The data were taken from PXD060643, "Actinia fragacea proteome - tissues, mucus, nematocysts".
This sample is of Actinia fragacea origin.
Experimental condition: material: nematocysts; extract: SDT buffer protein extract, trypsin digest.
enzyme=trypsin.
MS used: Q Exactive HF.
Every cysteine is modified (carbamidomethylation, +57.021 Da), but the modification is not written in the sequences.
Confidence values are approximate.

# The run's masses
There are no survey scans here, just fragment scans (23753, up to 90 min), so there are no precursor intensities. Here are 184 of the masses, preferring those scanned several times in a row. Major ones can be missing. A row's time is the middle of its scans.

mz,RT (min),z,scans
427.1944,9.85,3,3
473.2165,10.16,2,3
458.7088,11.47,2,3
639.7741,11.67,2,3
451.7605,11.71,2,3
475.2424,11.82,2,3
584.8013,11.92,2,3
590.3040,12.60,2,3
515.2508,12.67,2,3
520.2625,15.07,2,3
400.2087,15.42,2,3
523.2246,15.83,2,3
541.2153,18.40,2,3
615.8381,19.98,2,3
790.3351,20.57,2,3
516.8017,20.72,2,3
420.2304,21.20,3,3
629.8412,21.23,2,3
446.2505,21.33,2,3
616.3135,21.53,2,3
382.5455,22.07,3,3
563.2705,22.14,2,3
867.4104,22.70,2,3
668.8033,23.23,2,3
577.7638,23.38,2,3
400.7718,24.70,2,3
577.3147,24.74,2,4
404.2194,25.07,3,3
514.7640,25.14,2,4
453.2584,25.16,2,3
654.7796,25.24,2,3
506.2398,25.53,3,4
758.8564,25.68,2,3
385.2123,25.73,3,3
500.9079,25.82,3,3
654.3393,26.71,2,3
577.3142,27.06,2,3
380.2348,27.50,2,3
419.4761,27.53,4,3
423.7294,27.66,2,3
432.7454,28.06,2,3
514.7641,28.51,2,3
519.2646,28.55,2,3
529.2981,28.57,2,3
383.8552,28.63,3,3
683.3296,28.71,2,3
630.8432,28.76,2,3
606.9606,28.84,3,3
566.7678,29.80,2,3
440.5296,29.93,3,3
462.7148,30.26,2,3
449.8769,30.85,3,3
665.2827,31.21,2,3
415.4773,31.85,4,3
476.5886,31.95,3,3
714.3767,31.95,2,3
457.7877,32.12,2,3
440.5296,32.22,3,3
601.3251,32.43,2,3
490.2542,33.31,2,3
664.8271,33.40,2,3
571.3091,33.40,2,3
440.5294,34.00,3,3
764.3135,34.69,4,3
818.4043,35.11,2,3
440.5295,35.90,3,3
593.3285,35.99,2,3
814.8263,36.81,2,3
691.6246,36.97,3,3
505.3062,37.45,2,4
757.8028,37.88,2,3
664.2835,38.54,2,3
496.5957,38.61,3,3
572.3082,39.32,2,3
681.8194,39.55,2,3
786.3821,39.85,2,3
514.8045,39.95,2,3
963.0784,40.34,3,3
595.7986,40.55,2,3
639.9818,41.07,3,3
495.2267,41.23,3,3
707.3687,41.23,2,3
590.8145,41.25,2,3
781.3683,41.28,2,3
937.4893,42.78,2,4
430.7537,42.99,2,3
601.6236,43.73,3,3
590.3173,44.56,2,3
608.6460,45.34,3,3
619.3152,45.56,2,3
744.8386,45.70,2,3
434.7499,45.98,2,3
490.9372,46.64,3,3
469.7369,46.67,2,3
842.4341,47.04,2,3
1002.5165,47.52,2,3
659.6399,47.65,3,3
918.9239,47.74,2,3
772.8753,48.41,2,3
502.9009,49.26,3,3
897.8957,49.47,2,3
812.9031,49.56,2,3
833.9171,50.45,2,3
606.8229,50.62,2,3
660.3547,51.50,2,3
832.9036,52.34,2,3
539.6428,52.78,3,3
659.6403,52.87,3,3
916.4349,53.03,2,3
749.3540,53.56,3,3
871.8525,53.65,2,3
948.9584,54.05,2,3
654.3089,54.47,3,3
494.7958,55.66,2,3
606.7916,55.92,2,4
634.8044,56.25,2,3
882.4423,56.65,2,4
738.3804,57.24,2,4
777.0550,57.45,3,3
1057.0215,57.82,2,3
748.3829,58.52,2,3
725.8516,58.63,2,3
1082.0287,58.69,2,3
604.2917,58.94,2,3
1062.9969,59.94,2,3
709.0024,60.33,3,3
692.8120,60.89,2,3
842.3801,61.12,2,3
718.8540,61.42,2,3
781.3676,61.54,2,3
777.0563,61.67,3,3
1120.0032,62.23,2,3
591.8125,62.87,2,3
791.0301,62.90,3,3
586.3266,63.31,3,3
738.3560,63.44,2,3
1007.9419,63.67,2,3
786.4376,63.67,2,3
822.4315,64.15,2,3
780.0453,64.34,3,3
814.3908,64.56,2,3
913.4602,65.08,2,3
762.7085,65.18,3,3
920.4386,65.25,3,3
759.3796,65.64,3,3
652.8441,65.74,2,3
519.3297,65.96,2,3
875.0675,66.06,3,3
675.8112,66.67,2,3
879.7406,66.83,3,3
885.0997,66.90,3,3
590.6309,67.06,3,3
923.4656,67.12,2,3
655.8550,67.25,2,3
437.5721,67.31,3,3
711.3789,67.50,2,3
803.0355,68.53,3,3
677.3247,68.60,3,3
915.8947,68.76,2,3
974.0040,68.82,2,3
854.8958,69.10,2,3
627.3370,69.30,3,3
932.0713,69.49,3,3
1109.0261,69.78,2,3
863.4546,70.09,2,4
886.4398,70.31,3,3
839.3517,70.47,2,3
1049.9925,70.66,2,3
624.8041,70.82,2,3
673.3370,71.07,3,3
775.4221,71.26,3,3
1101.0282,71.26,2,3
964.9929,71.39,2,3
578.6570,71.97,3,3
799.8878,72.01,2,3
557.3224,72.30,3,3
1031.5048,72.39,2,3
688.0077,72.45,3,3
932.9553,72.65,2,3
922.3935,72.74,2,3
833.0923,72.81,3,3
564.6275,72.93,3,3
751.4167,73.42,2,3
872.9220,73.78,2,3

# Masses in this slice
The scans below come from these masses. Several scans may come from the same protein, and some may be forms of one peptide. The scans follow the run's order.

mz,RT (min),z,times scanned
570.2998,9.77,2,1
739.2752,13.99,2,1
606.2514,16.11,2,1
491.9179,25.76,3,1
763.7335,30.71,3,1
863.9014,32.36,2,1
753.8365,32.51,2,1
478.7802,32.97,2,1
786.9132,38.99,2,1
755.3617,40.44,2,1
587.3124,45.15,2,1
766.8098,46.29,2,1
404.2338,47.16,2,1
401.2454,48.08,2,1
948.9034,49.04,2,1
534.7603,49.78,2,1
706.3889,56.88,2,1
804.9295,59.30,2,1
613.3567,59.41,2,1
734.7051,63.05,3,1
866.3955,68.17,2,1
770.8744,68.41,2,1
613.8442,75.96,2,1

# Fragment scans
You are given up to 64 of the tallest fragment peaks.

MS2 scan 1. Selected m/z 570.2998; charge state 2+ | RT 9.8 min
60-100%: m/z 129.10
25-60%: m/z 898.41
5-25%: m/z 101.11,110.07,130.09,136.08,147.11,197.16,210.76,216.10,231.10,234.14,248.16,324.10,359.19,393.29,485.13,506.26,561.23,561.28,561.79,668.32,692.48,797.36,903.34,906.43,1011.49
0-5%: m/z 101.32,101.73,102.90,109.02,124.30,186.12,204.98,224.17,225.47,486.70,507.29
Annotation: 129.10 [y1-H2O], 898.41 [y7], 1011.49 [y8], 248.16 [y2], 561.79 [parent-NH3 2+], 147.11 [y1], 136.08 [Imm-Y], 668.32 [y5], 130.09 [y1-NH3], 101.11 [a1], 797.36 [y6], 359.19 [y3-H2O], 224.17 [b2-H2O]
Matches:
#1 KITEYQETK (99%)

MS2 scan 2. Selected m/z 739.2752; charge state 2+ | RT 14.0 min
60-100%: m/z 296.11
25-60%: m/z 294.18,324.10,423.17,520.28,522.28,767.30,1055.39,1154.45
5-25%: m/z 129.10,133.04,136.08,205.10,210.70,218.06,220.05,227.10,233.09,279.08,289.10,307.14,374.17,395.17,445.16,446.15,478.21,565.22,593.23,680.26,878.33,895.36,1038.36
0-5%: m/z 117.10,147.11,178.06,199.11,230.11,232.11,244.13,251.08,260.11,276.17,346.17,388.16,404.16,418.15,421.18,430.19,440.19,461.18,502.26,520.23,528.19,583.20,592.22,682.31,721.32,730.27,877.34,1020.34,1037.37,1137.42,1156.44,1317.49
Annotation: 296.11 [a2], 324.10 [b2], 1055.39 [y9], 1154.45 [y10], 423.17 [b3], 767.30 [y7], 478.21 [y4], 680.26 [y6], 878.33 [y8-NH3], 133.04 [a1], 895.36 [y8], 1038.36 [y9-NH3], 307.14 [y2], 395.17 [a3], 289.10 [CQ internal], 136.08 [Imm-Y], 129.10 [y1-H2O], 528.19 [y9 2+], 1137.42 [y10-NH3], 260.11 [VC internal], 147.11 [y1], 1037.37 [y9-H2O], 583.20 [b4], 421.18 [y3], 877.34 [y8-H2O], 730.27 [parent-H2O 2+], 404.16 [y3-NH3], 388.16 [VCQ internal], 461.18 [y4-NH3], 232.11 [VC-CO internal], 418.15 [QSSD internal]
Matches:
#1 CYVCQSSDGNCK (90%)

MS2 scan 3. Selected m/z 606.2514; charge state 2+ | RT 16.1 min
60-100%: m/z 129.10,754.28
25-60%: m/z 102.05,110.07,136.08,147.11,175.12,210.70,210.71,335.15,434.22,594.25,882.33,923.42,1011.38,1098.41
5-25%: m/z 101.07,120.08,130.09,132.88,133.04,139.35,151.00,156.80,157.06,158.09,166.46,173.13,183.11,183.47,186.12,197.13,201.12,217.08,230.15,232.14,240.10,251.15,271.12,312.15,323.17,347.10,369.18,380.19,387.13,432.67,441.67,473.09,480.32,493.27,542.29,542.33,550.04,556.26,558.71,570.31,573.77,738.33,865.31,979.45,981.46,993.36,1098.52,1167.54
Annotation: 754.28 [y5], 882.33 [y6], 1098.41 [y8], 594.25 [y4], 335.15 [y2], 1011.38 [y7], 434.22 [y3], 102.05 [Imm-E], 175.12 [y1], 865.31 [y6-NH3], 173.13 [a2], 312.15 [b3-H2O], 133.04 [Imm-C(cam)], 201.12 [b2], 441.67 [y6 2+], 158.09 [y1-NH3], 993.36 [y7-H2O], 183.11 [b2-H2O], 101.07 [Imm-Q]
Matches:
#1 LSEQCCVCR (99%)

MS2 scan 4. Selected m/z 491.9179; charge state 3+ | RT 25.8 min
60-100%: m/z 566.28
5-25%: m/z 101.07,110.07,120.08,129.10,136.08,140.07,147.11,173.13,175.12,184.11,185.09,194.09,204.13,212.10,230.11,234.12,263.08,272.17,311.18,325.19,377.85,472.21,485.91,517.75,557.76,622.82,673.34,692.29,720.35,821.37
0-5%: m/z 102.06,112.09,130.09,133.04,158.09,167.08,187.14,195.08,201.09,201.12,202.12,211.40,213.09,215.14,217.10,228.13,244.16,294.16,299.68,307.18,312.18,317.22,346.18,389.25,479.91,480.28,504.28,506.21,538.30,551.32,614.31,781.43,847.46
Annotation: 566.28 [y10 2+], 622.82 [y11 2+], 175.12 [y1], 485.91 [parent-H2O 3+], 120.08 [Imm-F], 821.37 [y7], 517.75 [y9 2+], 212.10 [b2-H2O], 377.85 [y10 3+], 557.76 [y10-NH3 2+], 673.34 [y12 2+], 311.18 [PGR internal], 101.07 [a1], 325.19 [b3-H2O], 230.11 [b2], 133.04 [Imm-C(cam)], 506.21 [y4], 346.18 [y3], 112.09 [Imm-R-NH3], 215.14 [TI internal], 213.09 [b2-NH3], 202.12 [a2], 187.14 [TI-CO internal], 158.09 [y1-NH3]
Matches:
#1 QTIPGRPAFCGNR (99%)

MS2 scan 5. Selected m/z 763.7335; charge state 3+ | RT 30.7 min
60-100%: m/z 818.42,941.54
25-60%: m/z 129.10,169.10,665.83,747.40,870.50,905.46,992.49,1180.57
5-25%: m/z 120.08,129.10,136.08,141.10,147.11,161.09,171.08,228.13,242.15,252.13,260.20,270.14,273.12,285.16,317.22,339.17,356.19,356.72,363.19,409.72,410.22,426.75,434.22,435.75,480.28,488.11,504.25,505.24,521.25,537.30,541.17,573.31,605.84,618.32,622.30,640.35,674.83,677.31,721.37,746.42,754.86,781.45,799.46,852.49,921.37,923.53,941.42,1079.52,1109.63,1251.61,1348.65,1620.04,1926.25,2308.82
Annotation: 941.54 [b9], 818.42 [y8], 905.46 [y9], 1180.57 [y12], 870.50 [b8], 665.83 [y14-H2O 2+], 992.49 [y10], 129.10 [y1-H2O], 169.10 [AP internal], 1079.52 [y11], 270.14 [PAT internal], 1348.65 [y14], 622.30 [y6], 252.13 [PAT-H2O internal], 674.83 [y14 2+], 1109.63 [b11], 799.46 [b7], 923.53 [b9-H2O], 147.11 [y1], 141.10 [AP-CO internal], 521.25 [y5], 1251.61 [y13], 434.22 [y4], 721.37 [y7], 781.45 [b7-H2O], 363.19 [y3], 605.84 [b12 2+], 409.72 [y8 2+], 435.75 [b8 2+], 852.49 [b8-H2O], 426.75 [b8-H2O 2+], 242.15 [IQ internal], 640.35 [b13-H2O 2+], 356.72 [b6 2+]
Matches:
#1 KIQQTLSAAPATSSSPVTSASEK (99%)

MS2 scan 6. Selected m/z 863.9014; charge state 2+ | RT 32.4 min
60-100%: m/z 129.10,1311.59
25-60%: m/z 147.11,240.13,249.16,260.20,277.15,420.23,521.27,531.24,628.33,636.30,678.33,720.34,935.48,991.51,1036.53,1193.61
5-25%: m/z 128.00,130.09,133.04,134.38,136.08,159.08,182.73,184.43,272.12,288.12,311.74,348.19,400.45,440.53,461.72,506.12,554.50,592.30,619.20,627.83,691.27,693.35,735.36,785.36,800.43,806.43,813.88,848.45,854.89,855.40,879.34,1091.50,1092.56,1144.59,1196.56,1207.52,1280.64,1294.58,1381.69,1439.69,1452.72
Annotation: 129.10 [y1-H2O], 1311.59 [y11], 521.27 [y4], 935.48 [y8], 636.30 [y5], 420.23 [y3], 260.20 [y2], 720.34 [y12 2+], 531.24 [b5], 1036.53 [y9], 147.11 [y1], 288.12 [b3], 1196.56 [y10], 735.36 [y6], 691.27 [b6], 1091.50 [b10], 159.08 [b2], 848.45 [y7], 133.04 [Imm-C(cam)], 854.89 [parent-H2O 2+], 879.34 [b8], 130.09 [y1-NH3], 1439.69 [y12]
Matches:
#1 TGEKDCTSLVDTCLK (99%)

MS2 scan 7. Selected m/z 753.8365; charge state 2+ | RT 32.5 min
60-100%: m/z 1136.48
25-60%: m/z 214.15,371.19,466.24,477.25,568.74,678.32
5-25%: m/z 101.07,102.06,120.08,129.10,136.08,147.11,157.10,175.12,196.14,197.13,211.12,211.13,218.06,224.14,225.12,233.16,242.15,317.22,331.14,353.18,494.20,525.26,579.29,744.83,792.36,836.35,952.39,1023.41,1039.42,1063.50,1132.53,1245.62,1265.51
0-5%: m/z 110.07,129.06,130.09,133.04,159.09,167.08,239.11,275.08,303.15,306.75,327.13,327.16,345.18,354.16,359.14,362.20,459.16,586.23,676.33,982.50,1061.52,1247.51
Annotation: 1136.48 [y10], 678.32 [y6], 466.24 [y4], 568.74 [y10 2+], 371.19 [b3], 214.15 [a2], 744.83 [parent-H2O 2+], 242.15 [b2], 1265.51 [y11], 175.12 [y1], 224.14 [b2-H2O], 225.12 [b2-NH3], 353.18 [b3-H2O], 952.39 [y8], 1039.42 [y9], 102.06 [Imm-E], 792.36 [y7], 120.08 [Imm-F], 101.07 [a1], 1023.41 [b9-H2O], 354.16 [b3-NH3], 1247.51 [y11-H2O], 133.04 [Imm-C(cam)], 327.13 [NPD internal], 459.16 [PSCN internal], 275.08 [CN internal]
Matches:
#1 QLEPSCNPDGSFR (99%)

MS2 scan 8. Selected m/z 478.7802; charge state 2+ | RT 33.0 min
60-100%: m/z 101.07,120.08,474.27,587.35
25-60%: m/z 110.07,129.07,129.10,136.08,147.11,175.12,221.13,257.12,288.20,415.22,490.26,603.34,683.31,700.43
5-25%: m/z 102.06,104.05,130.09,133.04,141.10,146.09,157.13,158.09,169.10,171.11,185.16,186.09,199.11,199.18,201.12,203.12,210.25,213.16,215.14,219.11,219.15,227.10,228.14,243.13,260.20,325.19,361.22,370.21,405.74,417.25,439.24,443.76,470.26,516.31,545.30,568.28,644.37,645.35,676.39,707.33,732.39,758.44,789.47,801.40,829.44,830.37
Annotation: 587.35 [y5], 474.27 [y4], 101.07 [a2], 257.12 [b3], 700.43 [y6], 175.12 [y1], 288.20 [y2], 129.07 [b2], 470.26 [parent-NH3 2+], 102.06 [Imm-E], 417.25 [y3], 405.74 [y7-H2O 2+], 370.21 [b4], 158.09 [y1-NH3]
Matches:
#1 AGQIIGEIR (99%)

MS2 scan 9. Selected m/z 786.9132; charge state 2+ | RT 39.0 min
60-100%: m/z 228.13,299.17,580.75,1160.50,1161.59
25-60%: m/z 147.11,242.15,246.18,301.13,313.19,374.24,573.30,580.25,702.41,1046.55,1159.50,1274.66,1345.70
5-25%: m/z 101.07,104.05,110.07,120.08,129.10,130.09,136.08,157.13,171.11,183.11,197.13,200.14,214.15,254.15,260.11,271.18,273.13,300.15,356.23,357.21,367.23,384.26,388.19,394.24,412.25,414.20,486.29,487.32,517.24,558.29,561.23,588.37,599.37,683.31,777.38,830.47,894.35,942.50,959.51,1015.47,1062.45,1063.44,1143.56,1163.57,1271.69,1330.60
Annotation: 299.17 [b4], 228.13 [b3], 1046.55 [y9], 1274.66 [y11], 374.24 [y3], 147.11 [y1], 1345.70 [y12], 702.41 [y6], 246.18 [y2], 242.15 [IQ internal], 959.51 [y8], 129.10 [y1-H2O], 384.26 [a5], 357.21 [y3-NH3], 830.47 [y7], 487.32 [y4], 171.11 [AV internal], 271.18 [a4], 412.25 [b5], 130.09 [y1-NH3], 588.37 [y5], 1143.56 [y10-H2O], 356.23 [y3-H2O], 101.07 [a2], 394.24 [b5-H2O], 214.15 [IQ-CO internal], 300.15 [ALD internal], 200.14 [a3]
Matches:
#1 GAVALDSEQNTIQVK (99%)

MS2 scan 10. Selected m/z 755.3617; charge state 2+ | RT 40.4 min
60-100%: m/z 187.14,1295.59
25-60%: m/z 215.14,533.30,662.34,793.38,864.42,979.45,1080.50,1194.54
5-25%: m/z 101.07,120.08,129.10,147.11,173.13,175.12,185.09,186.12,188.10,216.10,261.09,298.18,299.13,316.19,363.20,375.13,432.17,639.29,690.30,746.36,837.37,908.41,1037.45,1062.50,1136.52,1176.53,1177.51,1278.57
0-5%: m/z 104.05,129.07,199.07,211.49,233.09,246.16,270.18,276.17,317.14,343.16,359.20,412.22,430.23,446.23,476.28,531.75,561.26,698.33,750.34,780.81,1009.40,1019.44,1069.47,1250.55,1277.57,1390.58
Annotation: 187.14 [a2], 1295.59 [y12], 979.45 [y9], 215.14 [b2], 864.42 [y8], 1194.54 [y11], 1080.50 [y10], 793.38 [y7], 662.34 [y6], 533.30 [y5], 216.10 [TN internal], 363.20 [y3], 1278.57 [y12-NH3], 316.19 [b3], 1177.51 [y11-NH3], 639.29 [y12-H2O 2+], 175.12 [y1], 261.09 [ME internal], 299.13 [TNT-H2O internal], 298.18 [b3-H2O], 432.17 [TNTD internal], 188.10 [TN-CO internal], 1176.53 [y11-H2O], 746.36 [parent-H2O 2+], 317.14 [TNT internal], 233.09 [ME-CO internal], 104.05 [Imm-M], 412.22 [b4-H2O], 1277.57 [y12-H2O], 476.28 [y4], 531.75 [y10-H2O 2+], 276.17 [y2], 430.23 [b4]
Matches:
#1 TLTNTDAMEGLSTR (99%)

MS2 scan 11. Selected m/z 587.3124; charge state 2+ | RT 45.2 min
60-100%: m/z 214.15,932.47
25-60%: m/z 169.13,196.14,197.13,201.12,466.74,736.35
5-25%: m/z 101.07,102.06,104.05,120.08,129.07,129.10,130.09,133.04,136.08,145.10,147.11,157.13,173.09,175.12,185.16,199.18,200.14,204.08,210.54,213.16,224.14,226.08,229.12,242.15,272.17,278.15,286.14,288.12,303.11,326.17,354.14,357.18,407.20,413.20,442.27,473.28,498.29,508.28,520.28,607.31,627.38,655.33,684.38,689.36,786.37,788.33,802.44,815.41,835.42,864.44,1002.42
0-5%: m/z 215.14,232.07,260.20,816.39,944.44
Annotation: 214.15 [a2], 932.47 [y8], 197.13 [PV internal], 169.13 [PV-CO internal], 736.35 [y6], 466.74 [y8 2+], 201.12 [SL internal], 655.33 [PVESLE internal], 147.11 [y1], 242.15 [b2], 129.10 [y1-H2O], 224.14 [b2-H2O], 278.15 [y2], 835.42 [y7], 607.31 [y5], 326.17 [PVE internal], 101.07 [a1], 229.12 [VE internal], 104.05 [Imm-M], 130.09 [y1-NH3], 413.20 [PVES internal], 407.20 [y3], 102.06 [Imm-E], 520.28 [y4]
Matches:
#1 QIPVESLEMK (99%)

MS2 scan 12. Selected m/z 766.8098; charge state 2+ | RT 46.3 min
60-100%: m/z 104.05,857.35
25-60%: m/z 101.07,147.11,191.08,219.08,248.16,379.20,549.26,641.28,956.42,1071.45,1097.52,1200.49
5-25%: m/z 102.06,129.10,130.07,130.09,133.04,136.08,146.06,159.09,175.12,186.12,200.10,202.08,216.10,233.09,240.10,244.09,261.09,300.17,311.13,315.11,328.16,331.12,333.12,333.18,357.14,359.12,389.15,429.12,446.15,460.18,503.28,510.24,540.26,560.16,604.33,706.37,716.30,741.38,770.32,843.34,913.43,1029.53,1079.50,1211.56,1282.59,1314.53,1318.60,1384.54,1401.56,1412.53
Annotation: 857.35 [y7], 104.05 [Imm-M], 1071.45 [y9], 956.42 [y8], 191.08 [a2], 641.28 [y5], 147.11 [y1], 1200.49 [y10], 379.20 [y3], 248.16 [y2], 219.08 [b2], 261.09 [EM internal], 129.10 [y1-H2O], 233.09 [MT internal], 1401.56 [y12], 244.09 [NE internal], 510.24 [y4], 770.32 [y6], 1314.53 [y11], 202.08 [SN internal], 216.10 [NE-CO internal], 446.15 [SNED internal], 359.12 [NED internal], 333.12 [b3], 1384.54 [y12-NH3], 331.12 [SNE internal], 560.16 [b5-NH3], 102.06 [Imm-E], 315.11 [b3-H2O], 130.09 [y1-NH3]
Matches:
#1 MSNEDVSEMMMTK (99%)

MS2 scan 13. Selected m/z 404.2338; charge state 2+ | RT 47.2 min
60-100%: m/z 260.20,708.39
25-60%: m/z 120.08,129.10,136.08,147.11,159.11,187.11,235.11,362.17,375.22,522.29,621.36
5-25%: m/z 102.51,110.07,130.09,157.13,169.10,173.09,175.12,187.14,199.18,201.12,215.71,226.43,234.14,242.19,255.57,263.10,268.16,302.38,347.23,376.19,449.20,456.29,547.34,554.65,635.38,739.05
Annotation: 260.20 [y2], 708.39 [y6], 120.08 [Imm-F], 187.11 [b2], 522.29 [y4], 147.11 [y1], 159.11 [a2], 621.36 [y5], 129.10 [y1-H2O], 362.17 [VFD internal], 235.11 [FD-CO internal], 375.22 [y3], 449.20 [SVFD internal], 263.10 [FD internal], 130.09 [y1-NH3], 376.19 [FDL internal], 268.16 [b3-H2O], 169.10 [b2-H2O], 242.19 [y2-H2O]
Matches:
#1 VSVFDLK (99%)

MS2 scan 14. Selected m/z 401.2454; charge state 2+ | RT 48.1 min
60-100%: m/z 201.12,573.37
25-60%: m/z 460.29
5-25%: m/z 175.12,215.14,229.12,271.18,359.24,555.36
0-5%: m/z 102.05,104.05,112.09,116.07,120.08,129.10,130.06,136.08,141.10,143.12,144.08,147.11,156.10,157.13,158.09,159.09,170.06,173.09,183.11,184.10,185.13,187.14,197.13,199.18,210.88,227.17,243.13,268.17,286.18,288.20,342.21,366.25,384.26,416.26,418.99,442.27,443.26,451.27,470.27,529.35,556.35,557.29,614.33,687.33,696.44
Annotation: 201.12 [a2], 573.37 [y5], 460.29 [y4], 175.12 [y1], 229.12 [b2], 359.24 [y3], 271.18 [y2-NH3], 555.36 [y5-H2O], 215.14 [LT internal], 199.18 [IL-CO internal], 158.09 [y1-NH3], 268.17 [LTA-H2O internal], 288.20 [y2], 342.21 [y3-NH3], 227.17 [IL internal], 187.14 [LT-CO internal], 197.13 [LT-H2O internal], 286.18 [LTA internal], 185.13 [AI internal], 443.26 [y4-NH3], 157.13 [AI-CO internal], 112.09 [Imm-R-NH3], 173.09 [TA internal], 442.27 [y4-H2O]
Matches:
#1 DILTAIR (95%)

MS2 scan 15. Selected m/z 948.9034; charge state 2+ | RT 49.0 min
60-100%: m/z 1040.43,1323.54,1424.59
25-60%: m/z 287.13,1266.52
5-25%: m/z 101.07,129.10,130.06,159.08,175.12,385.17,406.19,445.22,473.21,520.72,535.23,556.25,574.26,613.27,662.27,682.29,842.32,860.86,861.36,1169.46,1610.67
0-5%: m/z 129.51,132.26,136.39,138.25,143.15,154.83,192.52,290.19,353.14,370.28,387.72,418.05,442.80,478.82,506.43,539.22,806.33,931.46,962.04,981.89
Annotation: 1323.54 [y11], 1040.43 [y8], 1424.59 [y12], 1266.52 [y10], 287.13 [b3], 101.07 [Imm-Q], 473.21 [b4], 1610.67 [y13], 159.08 [b2], 574.26 [b5], 842.32 [y6], 662.27 [y11 2+], 175.12 [y1], 520.72 [y8 2+], 406.19 [y3], 445.22 [a4], 682.29 [y5], 385.17 [TGPE internal], 861.36 [y14-NH3 2+], 535.23 [y4], 556.25 [b5-H2O], 613.27 [b6-H2O], 1169.46 [y9], 860.86 [y14-H2O 2+]
Matches:
#1 TGQWTGPEPTCFECAR (99%)

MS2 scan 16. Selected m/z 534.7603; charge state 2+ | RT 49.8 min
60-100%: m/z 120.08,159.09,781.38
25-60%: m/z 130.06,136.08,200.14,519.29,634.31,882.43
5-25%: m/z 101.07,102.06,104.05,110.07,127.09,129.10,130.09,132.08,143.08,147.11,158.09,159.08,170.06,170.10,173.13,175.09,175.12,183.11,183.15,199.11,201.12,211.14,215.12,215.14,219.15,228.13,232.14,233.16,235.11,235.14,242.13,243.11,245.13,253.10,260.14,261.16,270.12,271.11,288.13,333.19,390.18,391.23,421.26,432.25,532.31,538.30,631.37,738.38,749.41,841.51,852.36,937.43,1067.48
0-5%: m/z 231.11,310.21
Annotation: 781.38 [y7], 159.09 [Imm-W], 120.08 [Imm-F], 519.29 [y5], 882.43 [y8], 634.31 [y6], 175.12 [y1], 333.19 [y3], 288.13 [b2], 260.14 [a2], 201.12 [VT internal], 232.14 [y2], 432.25 [y4], 183.11 [VT-H2O internal], 270.12 [b2-H2O], 158.09 [y1-NH3], 159.08 [TG internal], 173.13 [VT-CO internal]
Matches:
#1 WTFDSVTGR (99%)

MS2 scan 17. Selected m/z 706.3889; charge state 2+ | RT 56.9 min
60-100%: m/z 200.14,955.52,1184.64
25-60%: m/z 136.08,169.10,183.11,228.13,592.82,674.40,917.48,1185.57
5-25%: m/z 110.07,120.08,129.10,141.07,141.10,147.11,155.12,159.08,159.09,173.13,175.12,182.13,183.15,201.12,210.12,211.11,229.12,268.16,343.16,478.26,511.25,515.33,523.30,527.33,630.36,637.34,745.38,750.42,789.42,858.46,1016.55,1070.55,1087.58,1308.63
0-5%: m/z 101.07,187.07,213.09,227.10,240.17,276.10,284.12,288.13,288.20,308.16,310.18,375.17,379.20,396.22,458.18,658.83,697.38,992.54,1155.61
Annotation: 200.14 [a2], 1184.64 [y11], 228.13 [b2], 592.82 [y11 2+], 917.48 [y8], 674.40 [y6], 169.10 [PA internal], 527.33 [y5], 789.42 [y7], 1016.55 [y9], 175.12 [y1], 268.16 [VPA internal], 210.12 [b2-H2O], 478.26 [b5-NH3], 1087.58 [y10], 141.10 [PA-CO internal], 211.11 [b2-NH3], 120.08 [Imm-F], 511.25 [PAVQD internal], 288.20 [y2], 308.16 [b3-NH3], 379.20 [b4-NH3], 396.22 [b4], 697.38 [parent-H2O 2+], 101.07 [a1]
Matches:
#1 QVPAVQDFPAALR (99%)
Looks chimeric with: NLDDPIDDVQLR, charge 2, m/z 706.85; its peaks: 343.16 [b3], 458.18 [b4], 515.33 [y4], 630.36 [y5], 745.38 [y6], 858.46 [y7], 955.52 [y8], 1070.55 [y9], 1185.57 [y10]

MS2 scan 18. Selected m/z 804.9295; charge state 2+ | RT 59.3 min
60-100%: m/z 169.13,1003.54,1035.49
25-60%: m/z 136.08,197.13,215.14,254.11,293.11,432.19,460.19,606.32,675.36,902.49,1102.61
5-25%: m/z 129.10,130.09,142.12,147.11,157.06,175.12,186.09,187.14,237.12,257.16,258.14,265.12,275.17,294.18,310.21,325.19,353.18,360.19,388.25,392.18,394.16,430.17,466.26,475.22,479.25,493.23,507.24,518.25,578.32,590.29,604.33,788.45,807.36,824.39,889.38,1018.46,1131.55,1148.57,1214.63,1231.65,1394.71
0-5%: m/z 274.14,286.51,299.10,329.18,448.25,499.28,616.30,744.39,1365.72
Annotation: 1003.54 [y9], 136.08 [Imm-Y], 197.13 [b2-H2O], 675.36 [y6], 293.11 [YE internal], 1102.61 [y10], 902.49 [y8], 215.14 [b2], 360.19 [b3-H2O], 265.12 [TY internal], 237.12 [TY-CO internal], 1231.65 [y11], 604.33 [y5], 394.16 [TYE internal], 1394.71 [y12], 507.24 [b4], 187.14 [a2], 788.45 [y7], 388.25 [y3], 147.11 [y1], 493.23 [TYEV internal], 129.10 [y1-H2O], 258.14 [y2-NH3], 479.25 [a4], 392.18 [YEV internal], 275.17 [y2], 257.16 [y2-H2O], 130.09 [y1-NH3], 1214.63 [y11-NH3], 499.28 [y4-H2O], 329.18 [TNI internal]
Matches:
#1 ITYEVTNIASELQK (99%)

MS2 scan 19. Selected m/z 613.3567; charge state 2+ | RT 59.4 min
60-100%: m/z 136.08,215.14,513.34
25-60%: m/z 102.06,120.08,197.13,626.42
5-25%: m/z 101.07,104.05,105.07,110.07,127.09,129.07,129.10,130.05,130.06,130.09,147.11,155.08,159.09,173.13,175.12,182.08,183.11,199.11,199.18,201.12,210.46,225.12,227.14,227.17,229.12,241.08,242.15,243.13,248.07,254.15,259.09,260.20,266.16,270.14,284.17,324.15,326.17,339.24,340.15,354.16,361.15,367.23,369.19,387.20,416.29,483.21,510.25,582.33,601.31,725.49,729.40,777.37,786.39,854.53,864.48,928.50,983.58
Annotation: 513.34 [y5], 215.14 [a2], 102.06 [a1], 626.42 [y6], 129.10 [y1-H2O], 254.15 [PGV internal], 983.58 [y9], 243.13 [b2], 147.11 [y1], 225.12 [b2-H2O], 725.49 [y7], 367.23 [VLPG internal], 354.16 [b3-H2O], 854.53 [y8], 483.21 [b4-H2O], 260.20 [y2], 130.09 [y1-NH3], 416.29 [y4]
Matches:
#1 EIEEVLPGVLK (99%)

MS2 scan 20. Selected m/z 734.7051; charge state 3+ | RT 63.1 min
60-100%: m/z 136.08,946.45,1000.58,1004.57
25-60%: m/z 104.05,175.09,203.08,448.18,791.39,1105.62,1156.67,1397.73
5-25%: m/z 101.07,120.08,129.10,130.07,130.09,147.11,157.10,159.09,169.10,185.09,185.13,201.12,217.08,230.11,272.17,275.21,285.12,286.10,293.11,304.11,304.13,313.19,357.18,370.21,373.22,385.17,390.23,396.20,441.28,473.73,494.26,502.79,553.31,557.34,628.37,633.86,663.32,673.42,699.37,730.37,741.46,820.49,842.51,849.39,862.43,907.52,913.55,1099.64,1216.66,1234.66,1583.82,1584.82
Annotation: 1004.57 [y9], 136.08 [Imm-Y], 175.09 [a2], 104.05 [Imm-M], 203.08 [b2], 1397.73 [y12], 1105.62 [y10], 1234.66 [y11], 120.08 [Imm-F], 275.21 [y2], 673.42 [y6], 293.11 [YE internal], 1584.82 [y14 13C], 502.79 [y9 2+], 907.52 [y8], 129.10 [y1-H2O], 147.11 [y1], 286.10 [TDS-H2O internal], 1583.82 [y14], 699.37 [y12 2+], 185.09 [PS internal], 1216.66 [y11-H2O], 304.11 [TDS internal], 304.13 [b3], 201.12 [SI internal], 553.31 [y10 2+], 217.08 [TD internal], 820.49 [y7], 157.10 [PS-CO internal], 390.23 [y3], 130.09 [y1-NH3]
Matches:
#1 MATDSISVYETPSFGLIDKK (99%)

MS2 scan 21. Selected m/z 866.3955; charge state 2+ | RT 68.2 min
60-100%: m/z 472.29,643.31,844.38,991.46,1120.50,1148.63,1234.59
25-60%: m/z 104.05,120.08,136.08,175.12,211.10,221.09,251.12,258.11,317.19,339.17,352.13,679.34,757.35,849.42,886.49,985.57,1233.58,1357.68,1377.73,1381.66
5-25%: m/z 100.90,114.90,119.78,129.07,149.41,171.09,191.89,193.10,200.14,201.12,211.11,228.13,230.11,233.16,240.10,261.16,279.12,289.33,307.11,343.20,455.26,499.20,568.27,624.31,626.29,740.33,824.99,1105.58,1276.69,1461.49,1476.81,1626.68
Annotation: 991.46 [y9], 1120.50 [y10], 643.31 [y6], 844.38 [y8], 1234.59 [y11 13C], 352.13 [b3], 120.08 [Imm-F], 1233.58 [y11], 221.09 [b2], 757.35 [y7], 317.19 [y3], 136.08 [Imm-Y], 104.05 [Imm-M], 251.12 [MF-CO internal], 175.12 [y1], 258.11 [DAA internal], 261.16 [FL internal], 740.33 [y7-NH3], 279.12 [MF internal], 233.16 [FL-CO internal], 499.20 [b4], 626.29 [y6-NH3], 193.10 [a2]
Matches:
#1 GYMFLEFSNPNDAAR (99%)

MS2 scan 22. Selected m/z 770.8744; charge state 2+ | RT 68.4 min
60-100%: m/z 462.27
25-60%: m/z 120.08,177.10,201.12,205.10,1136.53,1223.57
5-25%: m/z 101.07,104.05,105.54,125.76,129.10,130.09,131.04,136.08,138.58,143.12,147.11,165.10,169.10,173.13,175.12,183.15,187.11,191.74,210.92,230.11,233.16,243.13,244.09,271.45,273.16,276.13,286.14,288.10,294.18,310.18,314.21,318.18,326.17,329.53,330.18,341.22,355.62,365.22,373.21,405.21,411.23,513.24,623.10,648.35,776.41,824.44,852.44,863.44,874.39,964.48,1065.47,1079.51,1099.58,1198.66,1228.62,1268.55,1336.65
Annotation: 462.27 [y4], 205.10 [b2], 1223.57 [y11], 120.08 [Imm-F], 177.10 [a2], 1136.53 [y10], 863.44 [y7], 101.07 [Imm-Q], 648.35 [y5], 318.18 [b3], 147.11 [y1], 129.10 [y1-H2O], 294.18 [y2], 964.48 [y8], 130.09 [y1-NH3], 1079.51 [y9], 169.10 [PA internal], 776.41 [y6], 1336.65 [y12], 405.21 [b4], 365.22 [y3]
Matches:
#1 GFLSGDTSQWPAFK (99%)
Looks chimeric with: SLLEFQQALTTYK, charge 2, m/z 771.41; its peaks: 201.12 [b2], 310.18 [y2], 314.21 [b3], 411.23 [y3], 824.44 [y7], 1099.58 [y9], 1228.62 [y10]

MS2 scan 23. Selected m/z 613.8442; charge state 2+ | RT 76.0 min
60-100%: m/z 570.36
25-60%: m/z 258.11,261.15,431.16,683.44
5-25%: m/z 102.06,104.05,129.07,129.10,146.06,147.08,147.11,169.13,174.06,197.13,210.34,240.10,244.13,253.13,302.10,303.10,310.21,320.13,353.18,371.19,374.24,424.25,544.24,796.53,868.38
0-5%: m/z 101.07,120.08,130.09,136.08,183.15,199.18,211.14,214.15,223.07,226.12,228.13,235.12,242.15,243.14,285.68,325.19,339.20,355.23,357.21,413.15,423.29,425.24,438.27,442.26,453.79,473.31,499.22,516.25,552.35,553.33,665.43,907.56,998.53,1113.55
Annotation: 570.36 [y5], 431.16 [b3], 683.44 [y6], 258.11 [EQ internal], 261.15 [y2], 174.06 [b1], 240.10 [EQ-H2O internal], 303.10 [b2], 374.24 [y3], 197.13 [PV internal], 102.06 [Imm-E], 544.24 [b4], 796.53 [y7], 146.06 [a1], 310.21 [IPV internal], 353.18 [EQL-H2O internal], 129.10 [y1-H2O], 147.11 [y1], 104.05 [Imm-M], 371.19 [EQL internal], 424.25 [PVIN internal], 169.13 [PV-CO internal], 244.13 [y2-NH3], 130.09 [y1-NH3], 473.31 [y4], 553.33 [y5-NH3], 285.68 [y5 2+], 423.29 [LIPV internal], 907.56 [y8-NH3], 101.07 [Imm-Q], 242.15 [QL internal], 357.21 [y3-NH3], 214.15 [QL-CO internal], 211.14 [IP internal], 355.23 [QLI internal], 183.15 [IP-CO internal], 228.13 [IN internal], 413.15 [b3-H2O], 516.25 [a4], 243.14 [y2-H2O]
Matches:
#1 (+42.01)-MEQLIPVINK (99%)

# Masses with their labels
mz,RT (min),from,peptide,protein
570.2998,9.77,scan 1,KITEYQETK,Eukaryotic translation initiation factor 3 subunit B (A0A6P8HUI6)
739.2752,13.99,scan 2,CYVCQSSDGNCK,CD59 glycoprotein-like (A0A6P8HMV9)
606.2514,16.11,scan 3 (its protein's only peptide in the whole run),LSEQCCVCR,Tetratricopeptide repeat protein 28-like (A0A6P8HCP9) (rests on one peptide)
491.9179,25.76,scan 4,QTIPGRPAFCGNR,Uncharacterized protein LOC116289535 (A0A6P8H7F2)
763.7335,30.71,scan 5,KIQQTLSAAPATSSSPVTSASEK,Elongation factor 1-delta-like isoform X1 (A0A6P8HL25)
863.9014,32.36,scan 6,TGEKDCTSLVDTCLK,CD59 glycoprotein-like (A0A6P8HMV9)
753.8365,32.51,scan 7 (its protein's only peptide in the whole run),QLEPSCNPDGSFR,Thyroglobulin-like (A0A6P8I822) (rests on one peptide)
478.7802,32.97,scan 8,AGQIIGEIR,dynamin GTPase (A0A6P8J084)
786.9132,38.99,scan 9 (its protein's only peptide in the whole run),GAVALDSEQNTIQVK,Transcription elongation factor SPT5 (A0A6P8HWX2) (rests on one peptide)
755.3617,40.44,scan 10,TLTNTDAMEGLSTR,dynamin GTPase (A0A6P8J084)
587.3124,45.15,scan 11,QIPVESLEMK,Eukaryotic translation initiation factor 3 subunit B (A0A6P8HUI6)
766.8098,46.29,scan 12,MSNEDVSEMMMTK,Uncharacterized protein LOC116289535 (A0A6P8H7F2)
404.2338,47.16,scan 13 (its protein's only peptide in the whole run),VSVFDLK,Periodic tryptophan protein 2 homolog (A0A6P8I7N2) (rests on one peptide)
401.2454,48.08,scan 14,DILTAIR,dynamin GTPase (A0A6P8J084)
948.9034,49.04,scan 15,TGQWTGPEPTCFECAR,CUB and sushi domain-containing protein 3-like (A0A6P8J4X4)
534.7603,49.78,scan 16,WTFDSVTGR,CUB and sushi domain-containing protein 3-like (A0A6P8J4X4)
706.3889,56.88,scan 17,QVPAVQDFPAALR,dynamin GTPase (A0A6P8J084)
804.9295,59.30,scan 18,ITYEVTNIASELQK,MICOS complex subunit MIC60 (A0A6P8J1K4)
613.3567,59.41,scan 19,EIEEVLPGVLK,MICOS complex subunit MIC60 (A0A6P8J1K4)
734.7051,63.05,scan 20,MATDSISVYETPSFGLIDKK,Eukaryotic translation initiation factor 3 subunit B (A0A6P8HUI6)
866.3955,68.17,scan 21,GYMFLEFSNPNDAAR,Eukaryotic translation initiation factor 3 subunit B (A0A6P8HUI6)
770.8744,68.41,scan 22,GFLSGDTSQWPAFK,Eukaryotic translation initiation factor 3 subunit B (A0A6P8HUI6)
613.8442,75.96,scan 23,(+42.01)-MEQLIPVINK,dynamin GTPase (A0A6P8J084)

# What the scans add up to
- Scans 1, 11, 20, 21 and 22: 5 peptides of Eukaryotic translation initiation factor 3 subunit B (LOC116293020, A0A6P8HUI6, Actinia tenebrosa). These scans cover residues 114-128, 298-311, 322-341, 434-443 and 645-653 of its 693 residues.
- Scans 2 and 6: 2 peptides of CD59 glycoprotein-like (LOC116291007, A0A6P8HMV9, Actinia tenebrosa). These scans cover residues 23-49 of its 115 residues.
- Scans 4 and 12: 2 peptides of Uncharacterized protein LOC116289535 (LOC116289535, A0A6P8H7F2, Actinia tenebrosa). These scans cover residues 62-74 and 100-112 of its 144 residues.
- Scans 8, 10, 14, 17 and 23: 5 peptides of dynamin GTPase (LOC116306865, A0A6P8J084, Actinia tenebrosa). These scans cover residues 1-10, 406-426, 627-639 and 730-738 of its 743 residues.
- Scans 15 and 16: 2 peptides of CUB and sushi domain-containing protein 3-like (LOC116308432, A0A6P8J4X4, Actinia tenebrosa). These scans cover residues 266-281 and 668-676 of its 846 residues.
- Scans 18 and 19: 2 peptides of MICOS complex subunit MIC60 (LOC116307369, A0A6P8J1K4, Actinia tenebrosa). These scans cover residues 418-431 and 456-466 of its 823 residues.